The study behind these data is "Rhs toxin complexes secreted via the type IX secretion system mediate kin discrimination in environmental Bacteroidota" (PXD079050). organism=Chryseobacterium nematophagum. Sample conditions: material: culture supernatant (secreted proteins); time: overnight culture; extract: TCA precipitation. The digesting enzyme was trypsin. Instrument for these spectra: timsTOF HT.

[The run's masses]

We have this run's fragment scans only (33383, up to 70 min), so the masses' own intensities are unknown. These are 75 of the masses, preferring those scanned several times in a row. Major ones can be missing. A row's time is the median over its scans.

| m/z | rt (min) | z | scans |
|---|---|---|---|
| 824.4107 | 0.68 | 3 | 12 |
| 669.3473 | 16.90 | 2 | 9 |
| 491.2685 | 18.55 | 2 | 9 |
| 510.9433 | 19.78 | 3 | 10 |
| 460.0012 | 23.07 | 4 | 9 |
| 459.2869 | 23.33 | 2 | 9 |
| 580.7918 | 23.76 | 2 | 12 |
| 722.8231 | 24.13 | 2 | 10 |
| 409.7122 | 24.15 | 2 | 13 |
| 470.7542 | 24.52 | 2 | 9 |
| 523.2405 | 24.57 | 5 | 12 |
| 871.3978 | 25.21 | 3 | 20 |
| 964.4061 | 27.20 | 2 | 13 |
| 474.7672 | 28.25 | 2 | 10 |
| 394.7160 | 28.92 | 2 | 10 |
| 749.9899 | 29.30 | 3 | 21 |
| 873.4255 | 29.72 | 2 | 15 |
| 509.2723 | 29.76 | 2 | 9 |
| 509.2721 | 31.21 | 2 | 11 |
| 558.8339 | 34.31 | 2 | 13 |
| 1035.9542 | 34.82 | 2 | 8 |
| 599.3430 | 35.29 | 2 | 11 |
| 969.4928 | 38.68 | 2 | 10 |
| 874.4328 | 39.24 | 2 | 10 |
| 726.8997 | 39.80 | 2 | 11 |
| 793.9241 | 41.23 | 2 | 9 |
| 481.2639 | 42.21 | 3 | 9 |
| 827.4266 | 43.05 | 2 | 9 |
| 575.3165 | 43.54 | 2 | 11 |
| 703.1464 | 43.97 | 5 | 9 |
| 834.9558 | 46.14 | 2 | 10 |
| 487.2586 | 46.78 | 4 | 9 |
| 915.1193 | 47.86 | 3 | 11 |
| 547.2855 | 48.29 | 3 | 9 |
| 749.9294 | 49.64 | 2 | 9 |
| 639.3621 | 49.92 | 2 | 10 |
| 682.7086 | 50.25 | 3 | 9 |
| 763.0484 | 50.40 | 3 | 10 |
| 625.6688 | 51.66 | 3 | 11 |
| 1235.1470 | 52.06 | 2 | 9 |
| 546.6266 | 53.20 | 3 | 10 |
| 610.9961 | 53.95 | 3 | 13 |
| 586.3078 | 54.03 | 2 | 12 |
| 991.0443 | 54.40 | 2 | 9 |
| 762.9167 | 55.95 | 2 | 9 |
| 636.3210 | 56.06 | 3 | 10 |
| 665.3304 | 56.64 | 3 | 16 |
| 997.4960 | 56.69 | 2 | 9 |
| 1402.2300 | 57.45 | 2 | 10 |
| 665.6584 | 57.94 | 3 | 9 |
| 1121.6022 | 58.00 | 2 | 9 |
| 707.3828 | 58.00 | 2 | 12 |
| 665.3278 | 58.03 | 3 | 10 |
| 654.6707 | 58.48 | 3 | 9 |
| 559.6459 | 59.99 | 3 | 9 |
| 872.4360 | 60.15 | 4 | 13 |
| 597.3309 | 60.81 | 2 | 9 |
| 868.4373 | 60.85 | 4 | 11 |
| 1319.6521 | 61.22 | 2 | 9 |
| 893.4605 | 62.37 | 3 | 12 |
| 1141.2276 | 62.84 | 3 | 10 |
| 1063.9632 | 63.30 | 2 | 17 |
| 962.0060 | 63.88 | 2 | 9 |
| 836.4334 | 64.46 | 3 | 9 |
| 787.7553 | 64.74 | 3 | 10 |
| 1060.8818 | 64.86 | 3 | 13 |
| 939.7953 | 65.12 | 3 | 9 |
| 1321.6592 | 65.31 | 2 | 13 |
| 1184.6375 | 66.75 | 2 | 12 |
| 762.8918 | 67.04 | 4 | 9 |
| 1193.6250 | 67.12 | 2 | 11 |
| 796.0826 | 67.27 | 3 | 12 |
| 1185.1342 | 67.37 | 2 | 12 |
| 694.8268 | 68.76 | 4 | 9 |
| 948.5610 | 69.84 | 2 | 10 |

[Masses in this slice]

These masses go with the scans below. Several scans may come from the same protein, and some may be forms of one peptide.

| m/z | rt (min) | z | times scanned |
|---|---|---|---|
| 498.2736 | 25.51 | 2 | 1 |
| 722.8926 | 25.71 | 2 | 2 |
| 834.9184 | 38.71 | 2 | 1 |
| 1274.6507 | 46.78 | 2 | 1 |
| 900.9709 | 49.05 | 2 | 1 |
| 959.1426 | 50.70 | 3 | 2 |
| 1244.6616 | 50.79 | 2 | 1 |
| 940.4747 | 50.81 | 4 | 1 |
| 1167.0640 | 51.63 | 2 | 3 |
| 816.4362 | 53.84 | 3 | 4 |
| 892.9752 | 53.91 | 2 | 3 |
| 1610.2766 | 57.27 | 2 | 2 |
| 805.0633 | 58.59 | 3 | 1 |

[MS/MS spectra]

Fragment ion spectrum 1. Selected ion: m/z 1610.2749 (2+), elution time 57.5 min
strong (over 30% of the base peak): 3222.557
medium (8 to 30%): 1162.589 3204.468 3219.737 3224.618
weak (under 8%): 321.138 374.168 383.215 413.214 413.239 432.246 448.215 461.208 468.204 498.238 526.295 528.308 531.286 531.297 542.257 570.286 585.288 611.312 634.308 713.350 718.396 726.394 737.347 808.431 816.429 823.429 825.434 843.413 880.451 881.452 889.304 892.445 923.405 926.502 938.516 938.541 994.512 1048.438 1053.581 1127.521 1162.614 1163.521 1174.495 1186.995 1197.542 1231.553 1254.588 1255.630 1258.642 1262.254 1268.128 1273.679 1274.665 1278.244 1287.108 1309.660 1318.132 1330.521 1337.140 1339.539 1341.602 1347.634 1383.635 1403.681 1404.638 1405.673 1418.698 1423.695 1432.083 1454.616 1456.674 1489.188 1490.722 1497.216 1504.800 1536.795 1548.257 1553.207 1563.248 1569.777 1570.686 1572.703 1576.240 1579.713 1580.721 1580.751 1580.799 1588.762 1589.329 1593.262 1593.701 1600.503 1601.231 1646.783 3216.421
Match: VQNALGEIIN(deam)GYYDSGTNFPANYSVDIQR
Est. probability: 80%
Close rivals: VQNALGEIINGYYDSGTNFPANYSVDIQR with an M+1 precursor (10%)
From: Streptolysin O (D1632_04105, A0A3M7LGB3)
Fragment assignments for the leading candidate:
1162.589 → y10
531.286 → y4
1309.660 → y11
413.214 → b4
938.541 → b9
1347.634 → y24++
825.434 → b8
1254.588 → y22++
1255.630 → b12-H2O
994.512 → y8
880.451 → y7
1601.231 → precursor-H2O++
1418.698 → b13-H2O
808.431 → b8-NH3
526.295 → b5
1423.695 → y12
1405.673 → y12-H2O

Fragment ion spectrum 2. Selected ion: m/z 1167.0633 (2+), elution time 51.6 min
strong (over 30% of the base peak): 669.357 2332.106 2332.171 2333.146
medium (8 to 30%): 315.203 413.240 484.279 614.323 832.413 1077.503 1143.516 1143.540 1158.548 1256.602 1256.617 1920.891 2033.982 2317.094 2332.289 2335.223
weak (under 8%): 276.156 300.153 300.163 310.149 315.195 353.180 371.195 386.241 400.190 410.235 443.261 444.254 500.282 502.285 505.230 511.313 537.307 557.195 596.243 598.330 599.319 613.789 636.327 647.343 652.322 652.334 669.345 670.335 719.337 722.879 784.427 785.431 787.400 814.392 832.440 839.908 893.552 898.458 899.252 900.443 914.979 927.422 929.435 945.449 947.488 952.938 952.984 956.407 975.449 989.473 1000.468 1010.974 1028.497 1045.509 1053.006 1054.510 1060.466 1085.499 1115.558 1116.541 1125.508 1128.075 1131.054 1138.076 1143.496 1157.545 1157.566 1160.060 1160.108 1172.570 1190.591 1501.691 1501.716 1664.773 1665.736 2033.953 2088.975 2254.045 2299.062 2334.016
Match: DLALANAYNMIDEDGINGGAPAK
Est. probability: 99%
From: Streptolysin O (D1632_04105, A0A3M7LGB3)
Fragment assignments:
669.357 → b7
614.323 → y7
413.240 → b4
1158.548 → precursor-NH3++
1077.503 → b10
1143.516 → y12
832.413 → b8
1256.617 → y13
1920.891 → y19
484.279 → b5
315.203 → y3
652.334 → b7-NH3
1028.497 → y11
2033.953 → y20
1501.691 → y15
500.282 → y6
1190.591 → b11
1172.570 → b11-H2O
784.427 → y9
929.435 → b9-NH3
1060.466 → b10-NH3
598.330 → b6
1053.006 → y21++
1664.773 → y16
300.153 → b3
386.241 → y4
443.261 → y5
1125.508 → y12-H2O

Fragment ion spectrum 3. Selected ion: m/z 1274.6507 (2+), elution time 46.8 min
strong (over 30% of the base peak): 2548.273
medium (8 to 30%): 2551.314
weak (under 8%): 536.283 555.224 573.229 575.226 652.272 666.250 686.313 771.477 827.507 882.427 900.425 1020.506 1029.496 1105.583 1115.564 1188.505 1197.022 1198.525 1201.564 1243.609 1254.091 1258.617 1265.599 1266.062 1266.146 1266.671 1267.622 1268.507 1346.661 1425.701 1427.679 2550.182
Match: NNSEQITLQQSSIYDGPATQLIK
Est. probability: 90%
From: a variant or close relative of Streptolysin O (D1632_04105, A0A3M7LGB3)
Fragment assignments:
1266.146 → precursor-NH3++
882.427 → b8-H2O
686.313 → b6
1105.583 → y10
900.425 → b8
827.507 → y8
573.229 → b5
555.224 → b5-H2O
1425.701 → b13-H2O
1243.609 → b11

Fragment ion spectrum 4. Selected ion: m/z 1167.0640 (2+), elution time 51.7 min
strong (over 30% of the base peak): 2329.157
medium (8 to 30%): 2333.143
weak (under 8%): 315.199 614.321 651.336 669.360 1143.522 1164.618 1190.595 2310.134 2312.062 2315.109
The same precursor as scan 2 and at about the same time. The peaks in common include scan 2's b7, b11, y3, y7 and y12.
Match: DLALANAYNMIDEDGINGGAPAK
Est. probability: 60%
From: Streptolysin O (D1632_04105, A0A3M7LGB3), if the peptide is right
Fragment assignments:
669.360 → b7
614.321 → y7
1143.522 → y12
315.199 → y3
651.336 → b7-H2O
1190.595 → b11

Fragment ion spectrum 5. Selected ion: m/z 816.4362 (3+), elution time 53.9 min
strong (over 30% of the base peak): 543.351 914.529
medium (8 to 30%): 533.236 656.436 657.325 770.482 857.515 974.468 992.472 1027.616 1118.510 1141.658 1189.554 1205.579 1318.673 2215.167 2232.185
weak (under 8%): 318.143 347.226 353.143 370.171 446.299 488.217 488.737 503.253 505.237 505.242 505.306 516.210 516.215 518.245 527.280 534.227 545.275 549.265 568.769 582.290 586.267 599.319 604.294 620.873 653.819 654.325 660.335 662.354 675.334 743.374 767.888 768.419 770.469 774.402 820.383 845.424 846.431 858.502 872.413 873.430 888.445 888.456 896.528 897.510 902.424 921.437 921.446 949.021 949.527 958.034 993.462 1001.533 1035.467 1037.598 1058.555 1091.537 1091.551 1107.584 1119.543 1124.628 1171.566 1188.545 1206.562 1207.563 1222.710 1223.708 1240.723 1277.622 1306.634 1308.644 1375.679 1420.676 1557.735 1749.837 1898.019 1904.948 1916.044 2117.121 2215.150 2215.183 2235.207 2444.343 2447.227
Match: TNPGYPIEYTAVNIGSNLPVTVK
Est. probability: 99%
From: Streptolysin O (D1632_04105, A0A3M7LGB3)
Fragment assignments:
914.529 → y9
543.351 → y5
1189.554 → b11-H2O
1141.658 → y11
2232.185 → y21
533.236 → b5
1027.616 → y10
2215.167 → y21-NH3
857.515 → y8
1118.510 → b10-H2O
657.325 → int(PGYPIE)
656.436 → y6
770.482 → y7
347.226 → y3
370.171 → b4
1240.723 → y12
872.413 → b8
743.374 → b7
1898.019 → y18-NH3
1207.563 → b11
675.334 → int(PIEYTA)
1306.634 → b12
1420.676 → b13
516.210 → b5-NH3
318.143 → int(PGY)
958.034 → y18++
604.294 → int(PIEYT)
1124.628 → y11-NH3
897.510 → y9-NH3
505.242 → a5
505.306 → y10-H2O++
503.253 → int(YPIE)
1223.708 → y12-NH3
1035.467 → b9
949.527 → y18-NH3++
1904.948 → b18
353.143 → b4-NH3
2117.121 → y20-H2O
949.021 → y18-H2O++
446.299 → y4
896.528 → y9-H2O
620.873 → y12++
1222.710 → y12-H2O
1107.584 → y21-H2O++

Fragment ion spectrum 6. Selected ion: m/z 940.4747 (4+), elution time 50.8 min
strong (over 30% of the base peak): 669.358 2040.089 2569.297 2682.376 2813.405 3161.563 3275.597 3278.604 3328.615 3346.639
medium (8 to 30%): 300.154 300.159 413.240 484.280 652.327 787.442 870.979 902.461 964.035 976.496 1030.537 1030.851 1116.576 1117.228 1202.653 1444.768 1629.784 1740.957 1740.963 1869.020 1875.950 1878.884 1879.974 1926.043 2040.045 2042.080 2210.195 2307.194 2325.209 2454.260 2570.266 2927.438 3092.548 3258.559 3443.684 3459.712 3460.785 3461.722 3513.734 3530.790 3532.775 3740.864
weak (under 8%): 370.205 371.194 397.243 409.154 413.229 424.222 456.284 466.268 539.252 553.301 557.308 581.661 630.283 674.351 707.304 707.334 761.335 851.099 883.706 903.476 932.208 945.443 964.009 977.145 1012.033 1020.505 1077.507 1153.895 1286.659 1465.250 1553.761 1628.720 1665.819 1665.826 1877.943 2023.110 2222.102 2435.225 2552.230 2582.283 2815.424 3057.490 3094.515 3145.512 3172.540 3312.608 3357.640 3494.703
Relative to scan 2, the neutral mass is about 1425.76 Da heavier. Shared peaks include scan 2's b3, b4, b5, b7 and b10. Shifted by that mass: that scan's y3 to 1740.963 (y16 here), y5 to 1869.020 (y18 here), y6 to 1926.043 (y19 here), y7 to 2040.089 (y20 here), y9 to 2210.195 (y22 here).
Match: DLALANAYNMIDEDGINGGAPAKLEATKDISNNALR
Est. probability: 99%
From: Streptolysin O (D1632_04105, A0A3M7LGB3)
Fragment assignments:
3346.639 → y32
3275.597 → y31
2569.297 → y25
3161.563 → y30
2682.376 → y26
2040.089 → y20
2813.405 → y27
3328.615 → y32-H2O
669.358 → b7
2210.195 → y22
2325.209 → y23
3530.790 → y34
1926.043 → y19
300.154 → b3
1740.963 → y16
413.240 → b4
1030.851 → y29+++
976.496 → y28+++
484.280 → b5
2454.260 → y24
787.442 → y7
3258.559 → y31-NH3
2927.438 → y28
1629.784 → y31-NH3++
1202.653 → y11
3513.734 → y34-NH3
2307.194 → y23-H2O
1869.020 → y18
1444.768 → y13
902.461 → y8
870.979 → y16++
652.327 → b7-NH3
3459.712 → y33
1077.507 → b10
409.154 → int(YNM)
2552.230 → y25-NH3
3172.540 → b31
466.268 → b5-H2O
1012.033 → y20-NH3++
674.351 → y6
557.308 → y10-H2O++
1153.895 → y33+++
456.284 → a5

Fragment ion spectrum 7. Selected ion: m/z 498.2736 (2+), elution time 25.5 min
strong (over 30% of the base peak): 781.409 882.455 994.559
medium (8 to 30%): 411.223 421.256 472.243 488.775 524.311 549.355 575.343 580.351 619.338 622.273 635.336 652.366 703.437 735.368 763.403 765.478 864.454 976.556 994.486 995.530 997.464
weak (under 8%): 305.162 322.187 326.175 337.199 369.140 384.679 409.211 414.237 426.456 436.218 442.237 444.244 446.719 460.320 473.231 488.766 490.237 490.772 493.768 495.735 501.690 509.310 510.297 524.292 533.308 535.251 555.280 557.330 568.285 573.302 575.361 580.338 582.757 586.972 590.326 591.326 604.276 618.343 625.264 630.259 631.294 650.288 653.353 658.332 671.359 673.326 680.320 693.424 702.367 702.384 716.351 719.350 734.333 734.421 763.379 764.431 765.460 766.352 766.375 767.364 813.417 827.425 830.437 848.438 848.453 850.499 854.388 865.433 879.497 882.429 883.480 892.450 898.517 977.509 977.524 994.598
Match: LTEQITYK
Est. probability: 99%
From: Streptolysin O (D1632_04105, A0A3M7LGB3)
Fragment assignments:
882.455 → y7
781.409 → y6
524.311 → y4
652.366 → y5
411.223 → y3
472.243 → b4
635.336 → y5-NH3
763.403 → y6-H2O
444.244 → a4
865.433 → y7-NH3

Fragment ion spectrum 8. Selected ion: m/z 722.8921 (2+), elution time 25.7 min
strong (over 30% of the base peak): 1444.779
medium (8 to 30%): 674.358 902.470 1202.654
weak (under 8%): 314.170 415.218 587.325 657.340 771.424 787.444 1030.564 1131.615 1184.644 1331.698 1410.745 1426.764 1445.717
Compared with scan 6, this peptide measures about 2314.10 Da lighter. Shared peaks include scan 6's y6, y7, y8 and y11.
Match: LEATKDISNNALR
Est. probability: 99%
From: Streptolysin O (D1632_04105, A0A3M7LGB3)
Fragment assignments:
1444.779 → precursor
902.470 → y8
1202.654 → y11
674.358 → y6
1030.564 → y9
787.444 → y7
1131.615 → y10
657.340 → y6-NH3
1331.698 → y12
771.424 → b7
587.325 → y5
1184.644 → y11-H2O
415.218 → b4
314.170 → b3

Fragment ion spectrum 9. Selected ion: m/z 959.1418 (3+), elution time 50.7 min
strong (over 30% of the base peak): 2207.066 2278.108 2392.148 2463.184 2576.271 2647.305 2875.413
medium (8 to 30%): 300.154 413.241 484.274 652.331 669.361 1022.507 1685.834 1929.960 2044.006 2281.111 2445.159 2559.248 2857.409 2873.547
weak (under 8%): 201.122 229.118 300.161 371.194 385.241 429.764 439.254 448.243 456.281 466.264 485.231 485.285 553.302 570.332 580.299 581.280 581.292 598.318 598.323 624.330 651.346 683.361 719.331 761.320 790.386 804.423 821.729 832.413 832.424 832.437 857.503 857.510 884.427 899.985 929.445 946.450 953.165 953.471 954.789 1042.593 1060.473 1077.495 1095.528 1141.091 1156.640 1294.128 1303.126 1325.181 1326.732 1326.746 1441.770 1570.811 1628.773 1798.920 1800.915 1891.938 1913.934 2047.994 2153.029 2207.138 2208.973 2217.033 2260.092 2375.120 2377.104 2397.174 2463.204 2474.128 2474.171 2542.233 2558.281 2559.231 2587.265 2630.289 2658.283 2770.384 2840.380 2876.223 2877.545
Relative to scan 2, this peptide measures about 542.29 Da heavier. Recurring here: scan 2's b3, b4, b5, b6, b7, b8 and b10. Moved by the same mass: that scan's y3 to 857.510 (y8 here), y6 to 1042.593 (y11 here), y7 to 1156.640 (y12 here), y9 to 1326.732 (y14 here), y11 to 1570.811 (y16 here).
Match: DLALANAYNMIDEDGINGGAPAKLEATK
Est. probability: 99%
From: Streptolysin O (D1632_04105, A0A3M7LGB3)
Fragment assignments:
2463.184 → y24
2392.148 → y23
2875.413 → precursor
2207.066 → y21
2576.271 → y25
2647.305 → y26
2278.108 → y22
2044.006 → y20
413.241 → b4
300.154 → b3
484.274 → b5
669.361 → b7
1685.834 → y17
1022.507 → y20++
652.331 → b7-NH3
2445.159 → y24-H2O
1929.960 → y19
2630.289 → y26-NH3
953.471 → precursor-NH3+++
229.118 → b2
2375.120 → y23-NH3
1798.920 → y18
1570.811 → y16
598.318 → b6
832.424 → b8
1156.640 → y12
581.292 → b6-NH3
456.281 → a5
1077.495 → b10
1441.770 → y15
857.510 → y8
2558.281 → y25-H2O
466.264 → b5-H2O
201.122 → a2
2559.231 → y25-NH3
1326.732 → y14
1042.593 → y11
2260.092 → y22-H2O
929.445 → b9-NH3
448.243 → y4
1060.473 → b10-NH3
651.346 → b7-H2O
1095.528 → y21-NH3++
804.423 → a8

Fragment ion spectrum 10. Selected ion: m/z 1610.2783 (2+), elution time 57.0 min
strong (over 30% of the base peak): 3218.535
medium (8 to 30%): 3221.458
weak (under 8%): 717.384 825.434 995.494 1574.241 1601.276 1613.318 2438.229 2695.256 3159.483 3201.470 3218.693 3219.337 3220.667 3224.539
Match: VQNALGEIINGYYDSGTNFPANYSVDIQR with an M+1 precursor
Est. probability: 20%
Close rivals: VQNALGEIINGYYDSGTNFPAN(deam)YSVDIQR (15%); VQNALGEIIN(deam)GYYDSGTNFPANYSVDIQR (15%)
From: Streptolysin O (D1632_04105, A0A3M7LGB3), if the peptide is right
Fragment assignments for the leading candidate:
3218.535 → precursor
825.434 → b8
1601.276 → precursor-NH3++
717.384 → y6

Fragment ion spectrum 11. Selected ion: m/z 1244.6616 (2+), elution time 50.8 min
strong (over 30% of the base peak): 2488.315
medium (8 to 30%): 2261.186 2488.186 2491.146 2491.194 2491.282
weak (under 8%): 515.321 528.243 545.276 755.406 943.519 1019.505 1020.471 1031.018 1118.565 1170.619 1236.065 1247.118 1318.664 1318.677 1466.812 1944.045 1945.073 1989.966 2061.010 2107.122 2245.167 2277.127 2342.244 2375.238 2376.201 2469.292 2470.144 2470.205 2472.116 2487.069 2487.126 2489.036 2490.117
Match: INPGYPIEYTAVNINSNLPATVK
Est. probability: 90%
From: a variant or close relative of Streptolysin O (D1632_04105, A0A3M7LGB3)
Fragment assignments:
2488.315 → precursor
2261.186 → y21
545.276 → b5
515.321 → y5
943.519 → y9
1944.045 → y18
2375.238 → y22
2107.122 → y19
755.406 → b7
528.243 → b5-NH3
1318.664 → b12
2342.244 → b22

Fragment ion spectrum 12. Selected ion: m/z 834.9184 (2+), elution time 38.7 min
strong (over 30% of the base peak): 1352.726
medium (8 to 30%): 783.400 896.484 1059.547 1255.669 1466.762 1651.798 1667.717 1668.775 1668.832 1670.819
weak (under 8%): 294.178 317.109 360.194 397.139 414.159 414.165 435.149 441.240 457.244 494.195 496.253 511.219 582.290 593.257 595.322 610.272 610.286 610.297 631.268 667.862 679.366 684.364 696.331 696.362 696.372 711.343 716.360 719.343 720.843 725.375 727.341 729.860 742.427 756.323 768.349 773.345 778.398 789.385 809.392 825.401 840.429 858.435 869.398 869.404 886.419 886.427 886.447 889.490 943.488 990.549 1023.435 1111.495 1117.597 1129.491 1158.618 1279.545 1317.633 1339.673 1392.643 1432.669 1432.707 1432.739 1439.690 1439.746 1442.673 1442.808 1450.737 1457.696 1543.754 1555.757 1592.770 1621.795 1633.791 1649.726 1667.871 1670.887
Match: SDNPPVYISTVTYGR
Est. probability: 99%
From: Streptolysin O (D1632_04105, A0A3M7LGB3)
Fragment assignments:
1352.726 → y12
1255.669 → y11
1668.832 → precursor
783.400 → y7
1059.547 → y9
1466.762 → y13
896.484 → y8
496.253 → y4
756.323 → b7-NH3
610.286 → b6
317.109 → b3
773.345 → b7
593.257 → b6-NH3
595.322 → y5
414.165 → b4
1158.618 → y10
397.139 → b4-NH3
457.244 → int(PPVY)
582.290 → a6
696.372 → y6
725.375 → y13-NH3++
667.862 → y12-H2O++
360.194 → int(PVY)
869.404 → b8-NH3
858.435 → a8
886.427 → b8
494.195 → b5-NH3
511.219 → b5

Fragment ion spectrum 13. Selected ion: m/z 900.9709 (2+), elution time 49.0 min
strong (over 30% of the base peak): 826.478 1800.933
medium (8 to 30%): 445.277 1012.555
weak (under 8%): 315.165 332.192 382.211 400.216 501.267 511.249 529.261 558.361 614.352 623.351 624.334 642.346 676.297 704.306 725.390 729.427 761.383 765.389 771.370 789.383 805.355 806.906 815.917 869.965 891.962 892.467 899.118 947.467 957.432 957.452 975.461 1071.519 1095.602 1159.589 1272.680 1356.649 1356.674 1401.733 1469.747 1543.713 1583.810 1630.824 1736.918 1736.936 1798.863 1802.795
Match: LGTGAELM(ox)WPGNIIQGK
Est. probability: 99%
From: Streptolysin O (D1632_04105, A0A3M7LGB3)
Fragment assignments:
1800.933 → precursor
826.478 → y8
1012.555 → y9
445.277 → y4
975.461 → b9
1159.589 → y10
789.383 → b8
332.192 → y3
529.261 → b6
892.467 → precursor-NH3++
1272.680 → y11
624.334 → b7-H2O
1630.824 → y15
642.346 → b7
729.427 → y7
511.249 → b6-H2O
558.361 → y5
947.467 → a9
891.962 → precursor-H2O++
614.352 → a7
1356.674 → b13
957.452 → b9-H2O
1401.733 → y12
315.165 → y3-NH3
1095.602 → y10-CH4SO
1469.747 → b14
400.216 → b5
771.370 → b8-H2O
382.211 → b5-H2O
765.389 → y14++
501.267 → a6
815.917 → y15++
761.383 → a8
623.351 → int(PGNIIQ)
806.906 → y15-H2O++

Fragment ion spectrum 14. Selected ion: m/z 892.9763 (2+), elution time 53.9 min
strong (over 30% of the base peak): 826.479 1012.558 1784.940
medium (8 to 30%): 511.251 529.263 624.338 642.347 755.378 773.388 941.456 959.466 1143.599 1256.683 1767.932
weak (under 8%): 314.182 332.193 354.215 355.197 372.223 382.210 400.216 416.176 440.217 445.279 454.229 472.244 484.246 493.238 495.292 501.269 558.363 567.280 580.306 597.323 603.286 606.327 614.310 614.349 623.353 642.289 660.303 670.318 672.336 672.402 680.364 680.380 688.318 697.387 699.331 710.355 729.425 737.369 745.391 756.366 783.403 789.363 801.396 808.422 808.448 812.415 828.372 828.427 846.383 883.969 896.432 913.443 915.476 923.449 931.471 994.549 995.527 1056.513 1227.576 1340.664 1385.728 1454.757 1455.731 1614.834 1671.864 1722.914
Relative to scan 13, this peptide measures about 15.99 Da lighter. The peaks in common include that scan's b6, b7, y3, y4, y5, y7, y8 and y9. Moved by the same mass: that scan's b8 to 773.388, b9 to 959.466, b13 to 1340.664, y10 to 1143.599, y11 to 1256.683.
Match: LGTGAELMWPGNIIQGK
Est. probability: 99%
From: Streptolysin O (D1632_04105, A0A3M7LGB3)
Fragment assignments:
826.479 → y8
1784.940 → precursor
1012.558 → y9
1143.599 → y10
959.466 → b9
773.388 → b8
755.378 → b8-H2O
642.347 → b7
624.338 → b7-H2O
529.263 → b6
1256.683 → y11
941.456 → b9-H2O
511.251 → b6-H2O
1385.728 → y12
332.193 → y3
883.969 → precursor-H2O++
729.425 → y7
745.391 → a8
445.279 → y4
614.349 → a7
382.210 → b5-H2O
1614.834 → y15
501.269 → a6
931.471 → a9
1340.664 → b13
372.223 → a5
995.527 → y9-NH3
672.402 → y6
1671.864 → y16
400.216 → b5
314.182 → y3-H2O
623.353 → int(PGNIIQ)
558.363 → y5
1056.513 → b10
1227.576 → b12
495.292 → int(PGNII)

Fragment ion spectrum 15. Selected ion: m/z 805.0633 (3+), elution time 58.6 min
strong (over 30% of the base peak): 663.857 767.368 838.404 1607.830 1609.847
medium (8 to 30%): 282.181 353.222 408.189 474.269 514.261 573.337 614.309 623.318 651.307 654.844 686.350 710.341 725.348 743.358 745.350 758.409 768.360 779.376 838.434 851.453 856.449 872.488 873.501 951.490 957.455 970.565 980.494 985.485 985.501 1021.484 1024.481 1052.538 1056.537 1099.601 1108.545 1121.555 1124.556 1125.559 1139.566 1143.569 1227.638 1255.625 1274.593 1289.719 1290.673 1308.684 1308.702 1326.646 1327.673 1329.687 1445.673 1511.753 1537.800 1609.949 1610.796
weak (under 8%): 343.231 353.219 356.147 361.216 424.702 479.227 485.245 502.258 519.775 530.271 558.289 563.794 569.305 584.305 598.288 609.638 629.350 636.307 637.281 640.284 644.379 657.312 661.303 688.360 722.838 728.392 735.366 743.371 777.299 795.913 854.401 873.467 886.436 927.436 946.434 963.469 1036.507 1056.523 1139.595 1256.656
Match: QLGGSATAGLEASMSTLAGSFDSVR
Est. probability: 99%
From: Streptolysin O (D1632_04105, A0A3M7LGB3)
Fragment assignments:
838.404 → y8
767.368 → y7
951.490 → y9
710.341 → y6
725.348 → b9-H2O
985.501 → b11
1125.559 → b13-H2O
838.434 → b10-H2O
1143.569 → b13
856.449 → b10
1274.593 → b14
1056.537 → b12
1445.673 → b16-NH3
514.261 → b6
1052.538 → y10
686.350 → b8
779.376 → y15++
1139.566 → y11
623.318 → y5
1121.555 → y11-H2O
598.288 → b7-NH3
361.216 → y3
743.371 → b9

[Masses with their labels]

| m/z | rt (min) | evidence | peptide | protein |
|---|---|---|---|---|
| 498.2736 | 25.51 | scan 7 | LTEQITYK | Streptolysin O (A0A3M7LGB3) |
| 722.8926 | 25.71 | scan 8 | LEATKDISNNALR | Streptolysin O (A0A3M7LGB3) |
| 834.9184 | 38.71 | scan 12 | SDNPPVYISTVTYGR | Streptolysin O (A0A3M7LGB3) |
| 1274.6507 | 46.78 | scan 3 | NNSEQITLQQSSIYDGPATQLIK | a variant or close relative of Streptolysin O (A0A3M7LGB3) |
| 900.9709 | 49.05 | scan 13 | LGTGAELM(ox)WPGNIIQGK | Streptolysin O (A0A3M7LGB3) |
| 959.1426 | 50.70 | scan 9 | DLALANAYNMIDEDGINGGAPAKLEATK | Streptolysin O (A0A3M7LGB3) |
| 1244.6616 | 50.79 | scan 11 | INPGYPIEYTAVNINSNLPATVK | a variant or close relative of Streptolysin O (A0A3M7LGB3) |
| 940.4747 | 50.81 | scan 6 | DLALANAYNMIDEDGINGGAPAKLEATKDISNNALR | Streptolysin O (A0A3M7LGB3) |
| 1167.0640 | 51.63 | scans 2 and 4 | DLALANAYNMIDEDGINGGAPAK | Streptolysin O (A0A3M7LGB3) |
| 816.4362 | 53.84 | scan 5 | TNPGYPIEYTAVNIGSNLPVTVK | Streptolysin O (A0A3M7LGB3) |
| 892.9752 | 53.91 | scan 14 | LGTGAELMWPGNIIQGK | Streptolysin O (A0A3M7LGB3) |
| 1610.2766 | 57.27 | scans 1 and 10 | VQNALGEIIN(deam)GYYDSGTNFPANYSVDIQR (modification uncertain) | Streptolysin O (A0A3M7LGB3) |
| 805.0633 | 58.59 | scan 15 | QLGGSATAGLEASMSTLAGSFDSVR | Streptolysin O (A0A3M7LGB3) |

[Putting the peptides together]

- Scans 1, 2, 3, 5, 6, 7, 8, 9, 11, 12, 13, 14 and 15: 12 peptides of Streptolysin O (D1632_04105, A0A3M7LGB3) or of its close relatives. Scans 4 and 10 may belong here too.